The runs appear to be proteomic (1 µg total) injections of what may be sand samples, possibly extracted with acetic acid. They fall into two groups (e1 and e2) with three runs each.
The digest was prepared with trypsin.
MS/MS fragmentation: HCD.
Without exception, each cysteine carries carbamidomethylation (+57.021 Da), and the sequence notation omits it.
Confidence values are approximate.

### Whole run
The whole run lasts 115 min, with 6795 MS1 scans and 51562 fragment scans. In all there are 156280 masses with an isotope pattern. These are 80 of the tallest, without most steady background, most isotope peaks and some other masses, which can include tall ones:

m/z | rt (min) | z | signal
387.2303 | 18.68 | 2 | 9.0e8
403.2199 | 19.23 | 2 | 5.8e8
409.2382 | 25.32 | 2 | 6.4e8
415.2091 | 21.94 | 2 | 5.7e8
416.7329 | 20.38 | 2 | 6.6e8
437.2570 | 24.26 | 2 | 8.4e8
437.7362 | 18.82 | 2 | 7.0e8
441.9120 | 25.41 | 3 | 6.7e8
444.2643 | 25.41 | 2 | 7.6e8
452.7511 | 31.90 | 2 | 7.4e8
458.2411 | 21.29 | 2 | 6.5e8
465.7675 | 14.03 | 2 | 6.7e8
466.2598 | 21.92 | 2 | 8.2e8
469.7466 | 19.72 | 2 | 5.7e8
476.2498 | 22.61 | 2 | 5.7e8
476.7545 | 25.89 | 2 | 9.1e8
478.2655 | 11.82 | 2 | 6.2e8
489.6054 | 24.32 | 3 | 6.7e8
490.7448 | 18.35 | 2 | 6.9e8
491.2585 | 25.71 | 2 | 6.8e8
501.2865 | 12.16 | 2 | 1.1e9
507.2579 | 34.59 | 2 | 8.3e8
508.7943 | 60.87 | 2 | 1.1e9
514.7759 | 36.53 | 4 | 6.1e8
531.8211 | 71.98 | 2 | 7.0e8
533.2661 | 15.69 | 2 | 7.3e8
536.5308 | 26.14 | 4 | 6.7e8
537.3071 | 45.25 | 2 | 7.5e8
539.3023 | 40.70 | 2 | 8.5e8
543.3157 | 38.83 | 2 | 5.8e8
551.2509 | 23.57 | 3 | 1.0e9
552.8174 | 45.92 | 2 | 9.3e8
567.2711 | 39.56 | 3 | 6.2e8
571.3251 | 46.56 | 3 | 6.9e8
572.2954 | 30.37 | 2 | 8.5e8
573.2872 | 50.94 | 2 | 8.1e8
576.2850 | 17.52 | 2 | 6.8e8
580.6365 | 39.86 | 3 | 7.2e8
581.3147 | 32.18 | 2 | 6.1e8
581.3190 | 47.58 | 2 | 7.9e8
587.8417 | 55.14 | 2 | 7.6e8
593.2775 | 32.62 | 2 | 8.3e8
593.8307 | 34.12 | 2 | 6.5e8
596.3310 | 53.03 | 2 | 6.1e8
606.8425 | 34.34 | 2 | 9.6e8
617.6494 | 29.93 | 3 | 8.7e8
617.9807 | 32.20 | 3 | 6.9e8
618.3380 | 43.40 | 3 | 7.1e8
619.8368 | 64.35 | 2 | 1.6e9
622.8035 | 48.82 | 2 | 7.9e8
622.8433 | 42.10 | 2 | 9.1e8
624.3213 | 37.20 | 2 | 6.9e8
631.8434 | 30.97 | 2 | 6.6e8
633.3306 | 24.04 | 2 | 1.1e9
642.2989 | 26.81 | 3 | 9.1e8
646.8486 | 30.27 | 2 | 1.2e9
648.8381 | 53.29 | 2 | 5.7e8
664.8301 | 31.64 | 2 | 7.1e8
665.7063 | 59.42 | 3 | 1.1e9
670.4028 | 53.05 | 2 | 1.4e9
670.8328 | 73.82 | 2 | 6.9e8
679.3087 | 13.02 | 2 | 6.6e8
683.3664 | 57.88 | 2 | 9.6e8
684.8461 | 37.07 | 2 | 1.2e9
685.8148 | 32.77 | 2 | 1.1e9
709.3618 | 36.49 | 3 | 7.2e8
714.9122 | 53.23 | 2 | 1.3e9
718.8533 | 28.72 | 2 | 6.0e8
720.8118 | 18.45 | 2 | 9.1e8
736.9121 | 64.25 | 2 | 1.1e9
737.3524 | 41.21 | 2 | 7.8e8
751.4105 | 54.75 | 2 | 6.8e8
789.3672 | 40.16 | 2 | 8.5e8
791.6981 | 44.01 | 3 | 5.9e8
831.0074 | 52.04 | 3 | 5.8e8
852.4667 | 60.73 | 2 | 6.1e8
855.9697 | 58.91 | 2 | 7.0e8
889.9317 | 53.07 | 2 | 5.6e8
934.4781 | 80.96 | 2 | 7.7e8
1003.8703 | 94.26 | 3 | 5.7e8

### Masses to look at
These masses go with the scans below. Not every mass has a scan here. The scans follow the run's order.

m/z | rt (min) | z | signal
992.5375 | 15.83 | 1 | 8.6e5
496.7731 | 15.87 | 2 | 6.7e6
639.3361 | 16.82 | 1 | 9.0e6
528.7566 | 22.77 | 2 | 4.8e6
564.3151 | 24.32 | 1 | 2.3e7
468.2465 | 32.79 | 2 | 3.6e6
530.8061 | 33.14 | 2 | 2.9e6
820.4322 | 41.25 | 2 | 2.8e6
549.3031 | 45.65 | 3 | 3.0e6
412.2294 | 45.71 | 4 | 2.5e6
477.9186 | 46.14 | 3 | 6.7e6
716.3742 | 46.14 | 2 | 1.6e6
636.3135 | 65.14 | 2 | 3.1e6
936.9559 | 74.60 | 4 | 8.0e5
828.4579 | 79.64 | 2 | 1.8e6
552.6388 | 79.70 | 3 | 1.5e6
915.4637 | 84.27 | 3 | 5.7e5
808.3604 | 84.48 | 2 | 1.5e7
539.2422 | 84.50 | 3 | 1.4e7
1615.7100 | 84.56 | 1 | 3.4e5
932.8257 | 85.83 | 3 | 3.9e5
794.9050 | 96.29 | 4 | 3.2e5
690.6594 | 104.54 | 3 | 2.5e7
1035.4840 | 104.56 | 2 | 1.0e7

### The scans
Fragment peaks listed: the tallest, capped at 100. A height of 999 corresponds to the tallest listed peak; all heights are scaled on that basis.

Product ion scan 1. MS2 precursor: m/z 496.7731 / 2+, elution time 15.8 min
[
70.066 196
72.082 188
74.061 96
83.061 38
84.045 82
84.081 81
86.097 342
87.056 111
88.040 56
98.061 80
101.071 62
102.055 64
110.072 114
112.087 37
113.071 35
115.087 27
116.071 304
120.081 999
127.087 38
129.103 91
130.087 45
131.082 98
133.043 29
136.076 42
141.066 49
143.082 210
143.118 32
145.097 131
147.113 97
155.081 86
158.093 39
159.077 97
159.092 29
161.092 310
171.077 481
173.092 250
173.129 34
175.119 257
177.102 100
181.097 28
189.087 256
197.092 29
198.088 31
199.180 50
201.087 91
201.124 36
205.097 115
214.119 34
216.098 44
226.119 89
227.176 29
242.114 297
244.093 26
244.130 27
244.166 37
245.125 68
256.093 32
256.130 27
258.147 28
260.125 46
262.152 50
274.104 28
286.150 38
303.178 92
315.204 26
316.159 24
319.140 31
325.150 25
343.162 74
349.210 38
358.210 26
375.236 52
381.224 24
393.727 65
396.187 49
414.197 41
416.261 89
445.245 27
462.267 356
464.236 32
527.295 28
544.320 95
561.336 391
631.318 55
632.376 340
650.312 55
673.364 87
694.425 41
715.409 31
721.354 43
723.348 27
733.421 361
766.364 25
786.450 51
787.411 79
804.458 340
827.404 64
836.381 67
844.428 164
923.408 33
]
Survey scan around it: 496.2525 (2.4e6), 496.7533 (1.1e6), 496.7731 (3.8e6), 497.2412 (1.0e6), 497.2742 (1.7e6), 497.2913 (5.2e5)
Identified fragments: 175.119 = y1 +R, 262.152 = y2 +S, 375.236 = y3 +I, 462.267 = y4 +S, 561.336 = y5 +V, 632.376 = y6 +A, 733.421 = y7 +T, 804.458 = y8 +A, 189.087 = b2 +ST, 260.125 = b3 +A, 158.093 = y1-NH3, 245.125 = y2-NH3, 358.210 = y3-NH3, 445.245 = y4-NH3, 715.409 = y7-H2O, 786.450 = y8-H2O, 393.727 = y8-H2O^2, 171.077 = b2-H2O, 242.114 = b3-H2O, 343.162 = b4-H2O, 414.197 = b5-H2O, 161.092 = a2, 145.097 = int TA-CO, 155.081 = int TA-H2O, 173.092 = int TA, 173.129 = int SI-CO, 201.124 = int SI, 226.119 = int ATA-H2O, 244.130 = int ATA, 258.147 = int AVS, 72.082 = imm(V), 74.061 = imm(T), 86.097 = imm(L/I), 112.087 = imm(R-NH3)
Top candidate: STATAVSISR (99%)

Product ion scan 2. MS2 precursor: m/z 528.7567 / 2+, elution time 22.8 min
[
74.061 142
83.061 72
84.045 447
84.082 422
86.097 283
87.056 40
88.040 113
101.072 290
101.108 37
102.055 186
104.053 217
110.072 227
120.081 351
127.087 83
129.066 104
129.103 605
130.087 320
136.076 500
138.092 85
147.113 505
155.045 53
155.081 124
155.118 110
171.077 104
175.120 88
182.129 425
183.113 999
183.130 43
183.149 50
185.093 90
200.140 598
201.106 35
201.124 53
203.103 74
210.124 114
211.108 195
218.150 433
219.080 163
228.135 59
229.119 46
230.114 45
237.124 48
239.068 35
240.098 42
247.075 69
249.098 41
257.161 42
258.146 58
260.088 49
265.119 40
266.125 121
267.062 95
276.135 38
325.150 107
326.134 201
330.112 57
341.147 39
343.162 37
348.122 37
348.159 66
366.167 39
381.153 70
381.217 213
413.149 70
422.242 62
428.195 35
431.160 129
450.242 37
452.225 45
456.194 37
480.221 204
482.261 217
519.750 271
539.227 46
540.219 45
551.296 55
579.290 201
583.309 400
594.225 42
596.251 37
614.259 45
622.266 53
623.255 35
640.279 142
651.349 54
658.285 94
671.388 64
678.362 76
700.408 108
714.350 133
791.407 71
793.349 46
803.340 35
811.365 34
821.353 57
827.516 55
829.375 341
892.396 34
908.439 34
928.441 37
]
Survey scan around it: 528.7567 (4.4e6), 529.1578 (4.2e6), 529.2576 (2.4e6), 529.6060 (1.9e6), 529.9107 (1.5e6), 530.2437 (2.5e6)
Identified fragments: 147.113 = y1 +K, 218.150 = y2 +A, 381.217 = y3 +Y, 482.261 = y4 +T, 583.309 = y5 +T, 714.350 = y6 +M, 829.375 = y7 +D, 928.441 = y8 +V, 228.135 = b2 +QV, 343.162 = b3 +D, 129.103 = y1-H2O, 130.087 = y1-NH3, 201.124 = y2-NH3, 811.365 = y7-H2O, 210.124 = b2-H2O, 211.108 = b2-NH3, 325.150 = b3-H2O, 326.134 = b3-NH3, 456.194 = b4-H2O, 658.285 = b6-H2O, 821.353 = b7-H2O, 892.396 = b8-H2O, 101.072 = a1, 200.140 = a2, 519.750 = prec-H2O^2, 330.112 = int DMT-H2O, 348.122 = int DMT, 348.159 = int TTY-H2O, 366.167 = int TTY, 74.061 = imm(T), 84.045 = imm(Q-NH3), 84.082 = imm(K-NH3), 88.040 = imm(D), 101.108 = imm(K), 104.053 = imm(M), 136.076 = imm(Y)
Top candidate: QVDMTTYAK (99%)

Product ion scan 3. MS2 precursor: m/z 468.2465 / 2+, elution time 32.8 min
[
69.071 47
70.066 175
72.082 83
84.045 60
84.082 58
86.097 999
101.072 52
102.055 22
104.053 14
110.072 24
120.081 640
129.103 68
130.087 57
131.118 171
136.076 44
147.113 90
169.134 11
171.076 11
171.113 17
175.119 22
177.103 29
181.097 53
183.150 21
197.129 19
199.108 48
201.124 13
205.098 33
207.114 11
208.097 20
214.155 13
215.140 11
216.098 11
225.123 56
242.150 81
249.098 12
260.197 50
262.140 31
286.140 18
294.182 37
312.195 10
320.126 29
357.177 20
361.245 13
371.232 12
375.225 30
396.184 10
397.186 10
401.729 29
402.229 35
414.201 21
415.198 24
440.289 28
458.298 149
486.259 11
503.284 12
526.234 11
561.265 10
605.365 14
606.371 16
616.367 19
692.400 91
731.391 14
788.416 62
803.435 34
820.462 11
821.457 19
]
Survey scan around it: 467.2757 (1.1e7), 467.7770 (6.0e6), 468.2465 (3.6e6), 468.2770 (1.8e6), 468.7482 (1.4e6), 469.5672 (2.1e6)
Identified fragments: 147.113 = y1 +K, 262.140 = y2 +D, 375.225 = y3 +I, 503.284 = y4 +Q, 616.367 = y5 +L, 731.391 = y6 +D, 788.416 = y7 +G, 205.098 = b2 +FG, 320.126 = b3 +D, 561.265 = b5 +LQ, 129.103 = y1-H2O, 130.087 = y1-NH3, 486.259 = y4-NH3, 415.198 = b4-H2O, 177.103 = a2, 286.140 = int GDL, 357.177 = int DLQ, 414.201 = int GDLQ, 84.045 = imm(Q-NH3), 84.082 = imm(K-NH3), 86.097 = imm(L/I), 101.072 = imm(Q), 120.081 = imm(F)
Top candidate: FGDLQIDK (99%)
Probable second peptide in the scan: IQSFPTIK (2+, m/z 467.28): 242.150 = b2, 260.197 = y2, 361.245 = y3, 458.298 = y4, 605.365 = y5, 692.400 = y6, 820.462 = y7

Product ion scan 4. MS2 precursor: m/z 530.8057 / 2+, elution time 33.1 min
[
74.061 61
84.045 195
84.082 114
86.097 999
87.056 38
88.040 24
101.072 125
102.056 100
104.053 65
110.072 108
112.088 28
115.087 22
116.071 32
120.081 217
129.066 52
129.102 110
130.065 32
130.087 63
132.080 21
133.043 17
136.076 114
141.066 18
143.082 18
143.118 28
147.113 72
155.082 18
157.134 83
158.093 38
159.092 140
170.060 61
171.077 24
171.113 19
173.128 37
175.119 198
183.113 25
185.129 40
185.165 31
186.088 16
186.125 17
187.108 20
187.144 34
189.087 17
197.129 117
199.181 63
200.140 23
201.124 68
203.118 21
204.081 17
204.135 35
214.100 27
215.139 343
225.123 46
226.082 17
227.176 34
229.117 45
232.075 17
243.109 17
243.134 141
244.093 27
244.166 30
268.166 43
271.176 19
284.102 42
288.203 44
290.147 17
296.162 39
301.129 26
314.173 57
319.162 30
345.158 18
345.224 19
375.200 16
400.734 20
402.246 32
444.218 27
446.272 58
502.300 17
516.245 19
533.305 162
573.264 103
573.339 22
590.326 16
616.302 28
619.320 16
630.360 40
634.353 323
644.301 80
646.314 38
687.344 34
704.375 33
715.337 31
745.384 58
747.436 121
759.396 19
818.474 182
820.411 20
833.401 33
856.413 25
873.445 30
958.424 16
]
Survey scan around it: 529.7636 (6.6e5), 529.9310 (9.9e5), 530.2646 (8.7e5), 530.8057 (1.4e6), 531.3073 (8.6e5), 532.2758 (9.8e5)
Identified fragments: 175.119 = y1 +R, 288.203 = y2 +I, 446.272 = y4 +GT, 533.305 = y5 +S, 634.353 = y6 +T, 747.436 = y7 +L, 818.474 = y8 +A, 243.134 = b2 +EL, 314.173 = b3 +A, 158.093 = y1-NH3, 271.176 = y2-NH3, 400.734 = y8-H2O^2, 225.123 = b2-H2O, 296.162 = b3-H2O, 102.056 = a1, 215.139 = a2, 157.134 = int LA-CO, 171.077 = int TS-H2O, 185.129 = int LA, 189.087 = int TS, 74.061 = imm(T), 84.045 = imm(E-H2O), 86.097 = imm(L/I), 112.088 = imm(R-NH3)
Top candidate: ELALTSGTIR (99%)

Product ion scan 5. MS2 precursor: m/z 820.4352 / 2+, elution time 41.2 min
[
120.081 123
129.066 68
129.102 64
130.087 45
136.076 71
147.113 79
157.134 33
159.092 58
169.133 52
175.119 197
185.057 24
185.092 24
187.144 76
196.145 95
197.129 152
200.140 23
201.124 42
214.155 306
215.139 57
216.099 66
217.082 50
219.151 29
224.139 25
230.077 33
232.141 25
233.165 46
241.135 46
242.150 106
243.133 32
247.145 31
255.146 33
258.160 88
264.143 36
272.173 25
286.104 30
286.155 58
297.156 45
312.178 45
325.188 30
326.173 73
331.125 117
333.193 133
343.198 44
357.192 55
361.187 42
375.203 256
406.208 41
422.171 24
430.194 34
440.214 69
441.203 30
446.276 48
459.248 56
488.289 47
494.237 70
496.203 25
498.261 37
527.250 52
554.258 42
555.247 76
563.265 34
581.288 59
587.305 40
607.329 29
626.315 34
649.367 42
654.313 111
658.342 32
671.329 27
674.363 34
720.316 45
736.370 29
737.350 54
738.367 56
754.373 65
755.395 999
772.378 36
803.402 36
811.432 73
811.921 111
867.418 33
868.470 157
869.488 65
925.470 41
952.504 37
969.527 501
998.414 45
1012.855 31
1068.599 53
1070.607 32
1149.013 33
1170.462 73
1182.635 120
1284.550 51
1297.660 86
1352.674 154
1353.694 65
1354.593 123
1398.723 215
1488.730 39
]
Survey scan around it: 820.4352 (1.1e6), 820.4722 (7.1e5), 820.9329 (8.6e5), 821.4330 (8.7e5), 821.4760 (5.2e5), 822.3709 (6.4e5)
Identified fragments: 175.119 = y1 +R, 312.178 = y2 +H, 459.248 = y3 +F, 587.305 = y4 +Q, 658.342 = y5 +A, 755.395 = y6 +P, 868.470 = y7 +I, 969.527 = y8 +T, 1068.599 = y9 +V, 1182.635 = y10 +N, 1297.660 = y11 +D, 1398.723 = y12 +T, 242.150 = b2 +QI, 343.198 = b3 +T, 671.329 = b6 +DNV, 772.378 = b7 +T, 738.367 = y6-NH3, 952.504 = y8-NH3, 224.139 = b2-H2O, 325.188 = b3-H2O, 326.173 = b3-NH3, 440.214 = b4-H2O, 441.203 = b4-NH3, 554.258 = b5-H2O, 555.247 = b5-NH3, 654.313 = b6-NH3, 754.373 = b7-H2O, 214.155 = a2, 811.432 = prec-H2O^2, 811.921 = prec-NH3^2, 187.144 = int IT-CO, 197.129 = int IT-H2O, 201.124 = int VT, 215.139 = int IT, 217.082 = int TD, 230.077 = int DN, 297.156 = int PAQ, 331.125 = int TDN, 430.194 = int TDNV, 120.081 = imm(F)
Top candidate: QITDNVTIPAQFHR (99%)

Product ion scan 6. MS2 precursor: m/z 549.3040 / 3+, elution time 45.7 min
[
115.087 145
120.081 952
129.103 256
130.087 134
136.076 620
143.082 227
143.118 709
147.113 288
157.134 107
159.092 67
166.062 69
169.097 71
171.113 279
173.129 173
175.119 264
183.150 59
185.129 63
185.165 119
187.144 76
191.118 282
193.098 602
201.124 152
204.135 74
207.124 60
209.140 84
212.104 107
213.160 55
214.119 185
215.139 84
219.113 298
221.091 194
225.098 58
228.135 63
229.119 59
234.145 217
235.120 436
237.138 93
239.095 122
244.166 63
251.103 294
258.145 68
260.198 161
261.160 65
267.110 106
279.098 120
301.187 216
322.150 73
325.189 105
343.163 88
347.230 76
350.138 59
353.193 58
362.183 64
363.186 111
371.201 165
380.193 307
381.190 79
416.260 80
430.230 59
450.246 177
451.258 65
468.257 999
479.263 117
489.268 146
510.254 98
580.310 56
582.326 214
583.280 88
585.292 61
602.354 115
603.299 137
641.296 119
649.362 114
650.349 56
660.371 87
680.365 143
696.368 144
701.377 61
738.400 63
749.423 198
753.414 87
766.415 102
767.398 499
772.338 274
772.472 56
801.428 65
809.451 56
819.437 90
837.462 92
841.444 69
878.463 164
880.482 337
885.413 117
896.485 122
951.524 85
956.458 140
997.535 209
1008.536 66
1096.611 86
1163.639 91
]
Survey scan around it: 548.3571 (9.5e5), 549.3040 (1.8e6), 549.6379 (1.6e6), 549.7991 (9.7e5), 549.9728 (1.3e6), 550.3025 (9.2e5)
Identified fragments: 147.113 = y1 +K, 234.145 = y2 +S, 371.201 = y3 +H, 468.257 = y4 +P, 583.280 = y5 +D, 696.368 = y6 +L, 809.451 = y7 +L, 896.485 = y8 +S, 997.535 = y9 +T, 1096.611 = y10 +V, 738.400 = y13^2 +LEH, 171.113 = b2 +AV, 649.362 = b6, 325.189 = b6^2, 129.103 = y1-H2O, 130.087 = y1-NH3, 353.193 = y3-H2O, 450.246 = y4-H2O, 878.463 = y8-H2O, 819.437 = b8-H2O, 143.118 = a2, 322.150 = int PHS, 362.183 = int LEH-H2O, 380.193 = int LEH, 479.263 = int VLEH
Top candidate: AVLEHVTSLLDPHSK (99%)

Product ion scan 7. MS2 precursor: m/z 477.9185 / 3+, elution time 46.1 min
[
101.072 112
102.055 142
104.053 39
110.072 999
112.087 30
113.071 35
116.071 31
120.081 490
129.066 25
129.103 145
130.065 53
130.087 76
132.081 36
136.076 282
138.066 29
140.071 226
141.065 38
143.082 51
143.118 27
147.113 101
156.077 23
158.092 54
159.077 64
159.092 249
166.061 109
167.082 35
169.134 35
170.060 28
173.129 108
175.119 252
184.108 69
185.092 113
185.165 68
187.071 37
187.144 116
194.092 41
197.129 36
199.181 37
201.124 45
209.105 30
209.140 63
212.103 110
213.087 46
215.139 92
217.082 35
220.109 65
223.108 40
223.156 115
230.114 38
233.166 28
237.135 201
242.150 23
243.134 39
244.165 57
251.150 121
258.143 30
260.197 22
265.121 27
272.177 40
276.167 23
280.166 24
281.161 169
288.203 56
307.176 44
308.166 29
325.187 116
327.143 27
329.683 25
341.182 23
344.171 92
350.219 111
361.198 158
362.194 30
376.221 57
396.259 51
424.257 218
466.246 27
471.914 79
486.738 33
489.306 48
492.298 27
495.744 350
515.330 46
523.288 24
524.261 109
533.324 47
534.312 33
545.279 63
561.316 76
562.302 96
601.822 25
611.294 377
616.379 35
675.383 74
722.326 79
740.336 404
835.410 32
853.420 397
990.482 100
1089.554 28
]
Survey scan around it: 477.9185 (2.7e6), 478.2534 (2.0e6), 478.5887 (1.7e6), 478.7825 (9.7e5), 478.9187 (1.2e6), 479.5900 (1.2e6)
Identified fragments: 175.119 = y1 +R, 361.198 = y2 +W, 524.261 = y3 +Y, 611.294 = y4 +S, 740.336 = y5 +E, 853.420 = y6 +L, 990.482 = y7 +H, 495.744 = y7^2, 1089.554 = y8 +V, 545.279 = y8^2, 601.822 = y9^2 +I, 230.114 = b2 +QT, 158.092 = y1-NH3, 344.171 = y2-NH3, 722.326 = y5-H2O, 835.410 = y6-H2O, 486.738 = y7-H2O^2, 212.103 = b2-H2O, 213.087 = b2-NH3, 325.187 = b3-H2O, 424.257 = b4-H2O, 561.316 = b5-H2O, 562.302 = b5-NH3, 281.161 = b5-H2O^2, 675.383 = b6-NH3, 101.072 = a1, 471.914 = prec-H2O^3, 187.144 = int TI-CO, 197.129 = int TI-H2O, 209.140 = int VH-CO, 215.139 = int TI, 217.082 = int ES, 223.156 = int HL-CO, 237.135 = int VH, 243.134 = int LE, 251.150 = int HL, 350.219 = int IVH, 102.055 = imm(E), 110.072 = imm(H), 112.087 = imm(R-NH3), 136.076 = imm(Y), 159.092 = imm(W)
Top candidate: QTIVHLESYWR (99%)

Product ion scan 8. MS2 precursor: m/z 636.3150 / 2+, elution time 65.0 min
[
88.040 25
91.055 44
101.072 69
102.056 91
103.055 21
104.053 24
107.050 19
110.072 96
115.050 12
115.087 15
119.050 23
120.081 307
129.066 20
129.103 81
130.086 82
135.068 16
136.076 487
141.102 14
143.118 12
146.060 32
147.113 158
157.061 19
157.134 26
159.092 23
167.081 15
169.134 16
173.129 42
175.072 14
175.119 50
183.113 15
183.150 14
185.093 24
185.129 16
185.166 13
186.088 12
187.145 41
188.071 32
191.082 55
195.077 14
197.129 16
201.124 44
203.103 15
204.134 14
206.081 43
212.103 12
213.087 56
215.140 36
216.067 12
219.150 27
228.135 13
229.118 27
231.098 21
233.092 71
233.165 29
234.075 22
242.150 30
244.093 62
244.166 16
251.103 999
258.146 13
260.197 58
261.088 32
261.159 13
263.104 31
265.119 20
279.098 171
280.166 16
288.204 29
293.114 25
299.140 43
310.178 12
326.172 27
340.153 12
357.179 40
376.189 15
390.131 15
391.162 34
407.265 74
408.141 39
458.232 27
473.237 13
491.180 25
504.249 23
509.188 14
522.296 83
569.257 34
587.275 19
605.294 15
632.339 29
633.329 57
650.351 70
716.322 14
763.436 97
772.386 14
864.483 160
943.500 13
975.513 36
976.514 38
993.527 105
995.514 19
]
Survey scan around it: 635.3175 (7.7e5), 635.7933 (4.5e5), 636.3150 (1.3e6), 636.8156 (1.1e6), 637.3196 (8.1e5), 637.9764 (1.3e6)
Identified fragments: 147.113 = y1 +K, 260.197 = y2 +L, 407.265 = y3 +F, 522.296 = y4 +D, 650.351 = y5 +Q, 763.436 = y6 +L, 864.483 = y7 +T, 993.527 = y8 +E, 279.098 = b2 +DY, 408.141 = b3 +E, 509.188 = b4 +T, 129.103 = y1-H2O, 130.086 = y1-NH3, 632.339 = y5-H2O, 633.329 = y5-NH3, 975.513 = y8-H2O, 261.088 = b2-H2O, 390.131 = b3-H2O, 491.180 = b4-H2O, 88.040 = a1, 251.103 = a2, 187.145 = int TL-CO, 197.129 = int TL-H2O, 203.103 = int ET-CO, 213.087 = int ET-H2O, 215.140 = int TL, 231.098 = int ET, 233.165 = int FL-CO, 242.150 = int LQ, 244.093 = int QD, 261.159 = int FL, 263.104 = int DF, 265.119 = int YE-CO, 293.114 = int YE, 357.179 = int LQD, 376.189 = int DFL, 391.162 = int QDF, 504.249 = int LQDF, 101.072 = imm(Q), 102.056 = imm(E), 120.081 = imm(F), 136.076 = imm(Y), 976.514 = y8-H2O+i
Top candidate: DYETLQDFLK (99%)

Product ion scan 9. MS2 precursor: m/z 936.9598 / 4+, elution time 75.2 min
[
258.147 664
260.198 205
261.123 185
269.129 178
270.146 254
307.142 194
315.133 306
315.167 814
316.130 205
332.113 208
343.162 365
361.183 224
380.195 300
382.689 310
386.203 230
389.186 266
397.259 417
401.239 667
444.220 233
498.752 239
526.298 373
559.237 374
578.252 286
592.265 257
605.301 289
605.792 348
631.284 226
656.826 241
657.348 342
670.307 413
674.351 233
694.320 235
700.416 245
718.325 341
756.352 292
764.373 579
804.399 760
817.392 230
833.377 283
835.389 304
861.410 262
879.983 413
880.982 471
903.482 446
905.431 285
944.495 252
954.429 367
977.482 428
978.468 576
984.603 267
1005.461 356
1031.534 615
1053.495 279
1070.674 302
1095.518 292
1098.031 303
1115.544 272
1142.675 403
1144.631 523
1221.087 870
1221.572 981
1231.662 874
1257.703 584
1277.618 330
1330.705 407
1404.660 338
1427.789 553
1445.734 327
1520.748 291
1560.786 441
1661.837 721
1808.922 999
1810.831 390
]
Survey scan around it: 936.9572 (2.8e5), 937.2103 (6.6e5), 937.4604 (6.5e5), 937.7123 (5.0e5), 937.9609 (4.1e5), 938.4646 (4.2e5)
Identified fragments: 260.198 = y2 +LK, 397.259 = y3 +H, 526.298 = y4 +E, 657.348 = y5 +M, 804.399 = y6 +F, 903.482 = y7 +V, 1031.534 = y8 +Q, 1144.631 = y9 +L, 1231.662 = y10 +S, 1330.705 = y11 +V, 1445.734 = y12 +D, 1560.786 = y13 +D, 1661.837 = y14 +T, 1808.922 = y15 +F, 977.482 = b9, 1053.495 = y19-NH3^2, 380.195 = b4-H2O, 1404.660 = b13-H2O, 258.147 = int SAV, 315.133 = int ANE, 315.167 = int GSAV, 332.113 = int TDD
Top candidate: VNPSLTHNNPYANEAGSAVFTDDVSLQVFMEHLK (90%)

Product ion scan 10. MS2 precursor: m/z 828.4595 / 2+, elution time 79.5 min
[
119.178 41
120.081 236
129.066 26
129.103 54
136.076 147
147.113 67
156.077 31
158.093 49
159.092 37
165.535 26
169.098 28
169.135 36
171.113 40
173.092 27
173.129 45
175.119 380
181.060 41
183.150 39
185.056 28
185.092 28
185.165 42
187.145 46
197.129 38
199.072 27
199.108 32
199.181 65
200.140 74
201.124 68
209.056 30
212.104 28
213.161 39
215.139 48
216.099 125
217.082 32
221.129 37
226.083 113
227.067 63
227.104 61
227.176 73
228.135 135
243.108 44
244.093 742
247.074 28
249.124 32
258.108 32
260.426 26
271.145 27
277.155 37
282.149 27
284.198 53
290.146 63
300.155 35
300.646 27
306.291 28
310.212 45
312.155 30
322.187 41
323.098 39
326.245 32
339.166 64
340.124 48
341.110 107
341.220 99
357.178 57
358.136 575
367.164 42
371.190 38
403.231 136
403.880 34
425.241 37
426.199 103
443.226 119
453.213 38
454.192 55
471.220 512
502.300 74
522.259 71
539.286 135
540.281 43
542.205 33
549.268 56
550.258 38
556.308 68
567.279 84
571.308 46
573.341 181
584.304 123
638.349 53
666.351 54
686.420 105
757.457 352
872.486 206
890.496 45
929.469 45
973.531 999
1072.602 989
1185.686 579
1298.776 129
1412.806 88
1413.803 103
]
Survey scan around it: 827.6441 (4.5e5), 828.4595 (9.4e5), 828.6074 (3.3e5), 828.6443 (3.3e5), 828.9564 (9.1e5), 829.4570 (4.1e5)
Identified fragments: 175.119 = y1 +R, 290.146 = y2 +D, 403.231 = y3 +L, 502.300 = y4 +V, 573.341 = y5 +A, 686.420 = y6 +I, 757.457 = y7 +A, 872.486 = y8 +D, 973.531 = y9 +T, 1072.602 = y10 +V, 1185.686 = y11 +L, 1298.776 = y12 +L, 1412.806 = y13 +N, 244.093 = b2 +NE, 358.136 = b3 +N, 471.220 = b4 +L, 584.304 = b5 +L, 158.093 = y1-NH3, 556.308 = y5-NH3, 226.083 = b2-H2O, 227.067 = b2-NH3, 340.124 = b3-H2O, 341.110 = b3-NH3, 453.213 = b4-H2O, 454.192 = b4-NH3, 567.279 = b5-NH3, 666.351 = b6-NH3, 216.099 = a2, 443.226 = a4, 171.113 = int AV, 173.129 = int VT-CO, 185.165 = int LV-CO, 199.072 = int TD-H2O, 199.181 = int LL-CO, 200.140 = int NL-CO, 201.124 = int VT, 213.161 = int LV, 217.082 = int TD, 227.176 = int LL, 228.135 = int NL, 284.198 = int IAV, 300.155 = int DAI, 326.245 = int LLV, 339.166 = int ENL-H2O, 341.220 = int NLL, 357.178 = int ENL, 371.190 = int DAIA, 1413.803 = y13+i
Top candidate: NENLLVTDAIAVLDR (90%)

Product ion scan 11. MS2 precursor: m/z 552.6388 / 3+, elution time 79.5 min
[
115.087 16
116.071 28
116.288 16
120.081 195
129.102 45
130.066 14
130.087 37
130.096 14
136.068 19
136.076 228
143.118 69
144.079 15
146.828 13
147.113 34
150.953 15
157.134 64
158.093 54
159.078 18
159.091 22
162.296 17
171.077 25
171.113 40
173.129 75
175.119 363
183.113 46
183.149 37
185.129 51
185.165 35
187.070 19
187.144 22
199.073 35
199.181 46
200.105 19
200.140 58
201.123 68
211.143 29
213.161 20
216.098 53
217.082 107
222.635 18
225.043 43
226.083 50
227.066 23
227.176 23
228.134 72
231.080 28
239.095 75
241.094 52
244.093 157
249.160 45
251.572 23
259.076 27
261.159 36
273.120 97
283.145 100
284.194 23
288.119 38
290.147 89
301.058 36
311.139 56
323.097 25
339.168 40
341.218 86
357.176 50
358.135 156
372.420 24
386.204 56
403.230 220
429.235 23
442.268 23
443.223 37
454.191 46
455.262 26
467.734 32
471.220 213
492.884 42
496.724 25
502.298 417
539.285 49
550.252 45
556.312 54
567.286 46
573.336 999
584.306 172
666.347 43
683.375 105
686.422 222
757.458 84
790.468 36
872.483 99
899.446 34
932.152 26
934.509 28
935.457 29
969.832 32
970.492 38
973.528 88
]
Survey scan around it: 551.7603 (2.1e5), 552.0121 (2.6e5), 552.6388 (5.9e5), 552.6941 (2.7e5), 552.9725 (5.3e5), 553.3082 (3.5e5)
The same neutral mass as scan 10, at another charge and at about the same time. The peaks in common include scan 10's y2, y3, y4, y5, y6, y7, y8 and y9.
Identified fragments: 175.119 = y1 +R, 290.147 = y2 +D, 403.230 = y3 +L, 502.298 = y4 +V, 573.336 = y5 +A, 686.422 = y6 +I, 757.458 = y7 +A, 872.483 = y8 +D, 973.528 = y9 +T, 244.093 = b2 +NE, 358.135 = b3 +N, 471.220 = b4 +L, 584.306 = b5 +L, 683.375 = b6 +V, 899.446 = b8 +TD, 970.492 = b9 +A, 158.093 = y1-NH3, 273.120 = y2-NH3, 386.204 = y3-NH3, 556.312 = y5-NH3, 226.083 = b2-H2O, 227.066 = b2-NH3, 454.191 = b4-NH3, 567.286 = b5-NH3, 666.347 = b6-NH3, 216.098 = a2, 443.223 = a4, 143.118 = int AV-CO, 157.134 = int AI-CO, 159.078 = int DA-CO, 171.113 = int AV, 173.129 = int VT-CO, 183.113 = int VT-H2O, 185.129 = int AI, 185.165 = int LV-CO, 187.070 = int DA, 199.073 = int TD-H2O, 199.181 = int LL-CO, 200.140 = int NL-CO, 201.123 = int VT, 213.161 = int LV, 217.082 = int TD, 227.176 = int LL, 228.134 = int NL, 288.119 = int TDA, 339.168 = int ENL-H2O, 341.218 = int NLL, 357.176 = int ENL, 429.235 = int LVTD
Top candidate: NENLLVTDAIAVLDR (99%)

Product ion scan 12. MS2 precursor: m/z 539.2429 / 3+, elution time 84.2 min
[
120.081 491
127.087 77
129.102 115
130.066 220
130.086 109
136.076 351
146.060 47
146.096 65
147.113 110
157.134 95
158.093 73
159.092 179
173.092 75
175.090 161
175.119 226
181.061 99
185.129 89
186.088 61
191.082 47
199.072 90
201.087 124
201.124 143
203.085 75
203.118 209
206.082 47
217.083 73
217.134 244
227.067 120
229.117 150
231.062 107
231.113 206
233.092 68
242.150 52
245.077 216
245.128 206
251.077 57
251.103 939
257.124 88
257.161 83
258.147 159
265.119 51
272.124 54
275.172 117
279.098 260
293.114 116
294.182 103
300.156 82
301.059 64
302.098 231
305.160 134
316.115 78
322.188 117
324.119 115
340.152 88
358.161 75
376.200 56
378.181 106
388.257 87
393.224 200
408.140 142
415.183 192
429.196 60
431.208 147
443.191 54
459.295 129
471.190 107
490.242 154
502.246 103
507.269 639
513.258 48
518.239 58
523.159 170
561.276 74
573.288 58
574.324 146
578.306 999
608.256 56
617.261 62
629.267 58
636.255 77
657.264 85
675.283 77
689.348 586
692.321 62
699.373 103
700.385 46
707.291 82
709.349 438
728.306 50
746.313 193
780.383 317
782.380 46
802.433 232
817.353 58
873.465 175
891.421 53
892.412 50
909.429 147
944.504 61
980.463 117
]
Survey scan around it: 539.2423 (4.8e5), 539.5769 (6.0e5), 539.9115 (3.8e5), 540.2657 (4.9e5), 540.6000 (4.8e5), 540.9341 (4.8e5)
Identified fragments: 175.119 = y1 +R, 322.188 = y2 +F, 393.224 = y3 +A, 507.269 = y4 +N, 578.306 = y5 +A, 709.349 = y6 +M, 780.383 = y7 +A, 909.429 = y8 +E, 980.463 = y9 +A, 279.098 = b2 +DY, 408.140 = b3 +E, 636.255 = b5 +DL, 707.291 = b6 +A, 158.093 = y1-NH3, 305.160 = y2-NH3, 376.200 = y3-NH3, 490.242 = y4-NH3, 561.276 = y5-NH3, 692.321 = y6-NH3, 891.421 = y8-H2O, 251.103 = a2, 608.256 = a5, 157.134 = int LA-CO, 173.092 = int AE-CO, 175.090 = int AM-CO, 185.129 = int LA, 186.088 = int AN, 201.087 = int AE, 201.124 = int DL-CO, 203.085 = int AM, 217.083 = int ED-CO, 227.067 = int ED-H2O, 229.117 = int DL, 245.077 = int ED, 257.124 = int ANA, 265.119 = int YE-CO, 272.124 = int AEA, 293.114 = int YE, 300.156 = int DLA, 340.152 = int EDL-H2O, 358.161 = int EDL, 429.196 = int EDLA, 120.081 = imm(F), 136.076 = imm(Y)
Top candidate: DYEDLAEAMANAFR (99%)

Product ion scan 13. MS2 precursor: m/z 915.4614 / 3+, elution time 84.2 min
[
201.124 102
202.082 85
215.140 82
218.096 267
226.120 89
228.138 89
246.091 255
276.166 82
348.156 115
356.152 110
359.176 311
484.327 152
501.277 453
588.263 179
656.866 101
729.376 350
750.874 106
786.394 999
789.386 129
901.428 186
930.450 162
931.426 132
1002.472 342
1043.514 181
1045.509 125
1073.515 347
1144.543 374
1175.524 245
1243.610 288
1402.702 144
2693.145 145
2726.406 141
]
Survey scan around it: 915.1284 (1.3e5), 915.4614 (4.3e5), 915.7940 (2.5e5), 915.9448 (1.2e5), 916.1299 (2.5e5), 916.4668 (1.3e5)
Identified fragments: 276.166 = y2 +TR, 501.277 = y4 +PQ, 729.376 = y6 +PM, 786.394 = y7 +G, 901.428 = y8 +D, 1002.472 = y9 +T, 1073.515 = y10 +A, 1144.543 = y11 +A, 1243.610 = y12 +V, 246.091 = b2 +NM, 359.176 = b3 +I, 1175.524 = b12, 218.096 = a2, 215.140 = int IT, 226.120 = int PQ
Top candidate: NMITGAAQMEGAILVVAATDGPMPQTR at M+1 (90%)

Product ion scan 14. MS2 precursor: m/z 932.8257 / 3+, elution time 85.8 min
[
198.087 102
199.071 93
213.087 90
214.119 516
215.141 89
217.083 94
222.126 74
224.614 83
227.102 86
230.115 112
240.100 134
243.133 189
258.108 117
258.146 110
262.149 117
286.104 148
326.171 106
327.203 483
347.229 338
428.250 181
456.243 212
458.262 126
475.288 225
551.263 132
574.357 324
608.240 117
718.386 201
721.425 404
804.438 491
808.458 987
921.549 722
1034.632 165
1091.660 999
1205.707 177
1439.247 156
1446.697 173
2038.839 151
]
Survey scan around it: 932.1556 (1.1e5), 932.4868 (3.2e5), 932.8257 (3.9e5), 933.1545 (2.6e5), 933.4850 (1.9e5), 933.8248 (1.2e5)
Identified fragments: 347.229 = y3 +SLK, 475.288 = y4 +Q, 574.357 = y5 +V, 721.425 = y6 +F, 808.458 = y7 +S, 921.549 = y8 +I, 1034.632 = y9 +L, 214.119 = b2 +NV, 327.203 = b3 +L, 456.243 = b4 +E, 458.262 = y4-NH3, 428.250 = a4, 199.071 = int DT-H2O, 215.141 = int TI, 217.083 = int DT, 230.115 = int TQ, 243.133 = int LE
Top candidate: NVLETQSVDGGSTSDTIGLISFVQSLK at M+1 (90%)

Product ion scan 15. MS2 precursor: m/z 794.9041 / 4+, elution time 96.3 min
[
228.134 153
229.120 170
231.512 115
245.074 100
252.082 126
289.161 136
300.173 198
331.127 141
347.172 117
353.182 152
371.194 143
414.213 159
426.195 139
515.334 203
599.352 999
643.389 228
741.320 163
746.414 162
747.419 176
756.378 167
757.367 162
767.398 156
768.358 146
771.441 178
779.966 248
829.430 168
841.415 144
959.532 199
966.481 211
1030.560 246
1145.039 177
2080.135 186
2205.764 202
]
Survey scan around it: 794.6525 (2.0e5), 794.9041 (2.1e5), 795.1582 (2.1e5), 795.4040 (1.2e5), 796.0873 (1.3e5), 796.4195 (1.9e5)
Identified fragments: 599.352 = y5, 746.414 = y6 +F, 300.173 = b2 +LW, 414.213 = b3 +N, 756.378 = b6 +IND, 331.127 = int SNE, 353.182 = int LQE-H2O, 371.194 = int LQE, 747.419 = y6+i
Top candidate: LWNINDIESLQELSNEIETTSFPLQNK at M+1 (55%)

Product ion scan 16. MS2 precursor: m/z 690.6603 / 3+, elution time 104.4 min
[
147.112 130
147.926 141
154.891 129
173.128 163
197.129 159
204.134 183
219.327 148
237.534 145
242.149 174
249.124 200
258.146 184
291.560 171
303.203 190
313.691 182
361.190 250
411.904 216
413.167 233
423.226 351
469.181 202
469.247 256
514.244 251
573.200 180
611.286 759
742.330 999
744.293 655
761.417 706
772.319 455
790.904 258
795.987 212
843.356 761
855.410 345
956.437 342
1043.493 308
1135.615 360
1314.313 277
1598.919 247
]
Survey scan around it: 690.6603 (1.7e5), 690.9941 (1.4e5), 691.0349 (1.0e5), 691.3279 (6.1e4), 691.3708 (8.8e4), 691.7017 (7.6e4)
Identified fragments: 147.112 = y1 +K, 423.226 = y3 +FE, 611.286 = y5 +GM, 742.330 = y6 +M, 855.410 = y7 +L, 1043.493 = y9 +TS, 197.129 = b2 +VP, 772.319 = b7, 843.356 = b8 +A, 956.437 = b9 +L, 258.146 = y2-H2O, 413.167 = int PADE
Top candidate: VPADEMEALATSLMGMFEK (99%)

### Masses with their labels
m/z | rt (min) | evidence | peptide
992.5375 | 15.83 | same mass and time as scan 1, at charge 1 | STATAVSISR
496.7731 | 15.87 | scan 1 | STATAVSISR
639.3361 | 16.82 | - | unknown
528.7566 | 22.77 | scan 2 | QVDMTTYAK
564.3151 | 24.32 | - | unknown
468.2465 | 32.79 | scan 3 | FGDLQIDK
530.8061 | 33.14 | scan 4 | ELALTSGTIR
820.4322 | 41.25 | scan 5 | QITDNVTIPAQFHR
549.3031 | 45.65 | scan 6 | AVLEHVTSLLDPHSK
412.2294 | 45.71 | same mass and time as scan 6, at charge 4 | AVLEHVTSLLDPHSK
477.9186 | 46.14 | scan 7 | QTIVHLESYWR
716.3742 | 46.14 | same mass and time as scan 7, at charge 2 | QTIVHLESYWR
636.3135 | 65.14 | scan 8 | DYETLQDFLK
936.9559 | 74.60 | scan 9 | VNPSLTHNNPYANEAGSAVFTDDVSLQVFMEHLK
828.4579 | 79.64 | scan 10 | NENLLVTDAIAVLDR
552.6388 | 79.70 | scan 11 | NENLLVTDAIAVLDR
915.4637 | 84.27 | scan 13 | NMITGAAQMEGAILVVAATDGPMPQTR at M+1
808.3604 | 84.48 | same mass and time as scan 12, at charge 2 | DYEDLAEAMANAFR
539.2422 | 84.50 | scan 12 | DYEDLAEAMANAFR
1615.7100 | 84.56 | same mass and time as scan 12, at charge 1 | DYEDLAEAMANAFR
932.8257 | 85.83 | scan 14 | NVLETQSVDGGSTSDTIGLISFVQSLK at M+1
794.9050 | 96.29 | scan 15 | LWNINDIESLQELSNEIETTSFPLQNK at M+1 (uncertain)
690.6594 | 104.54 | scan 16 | VPADEMEALATSLMGMFEK
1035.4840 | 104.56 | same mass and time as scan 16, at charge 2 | VPADEMEALATSLMGMFEK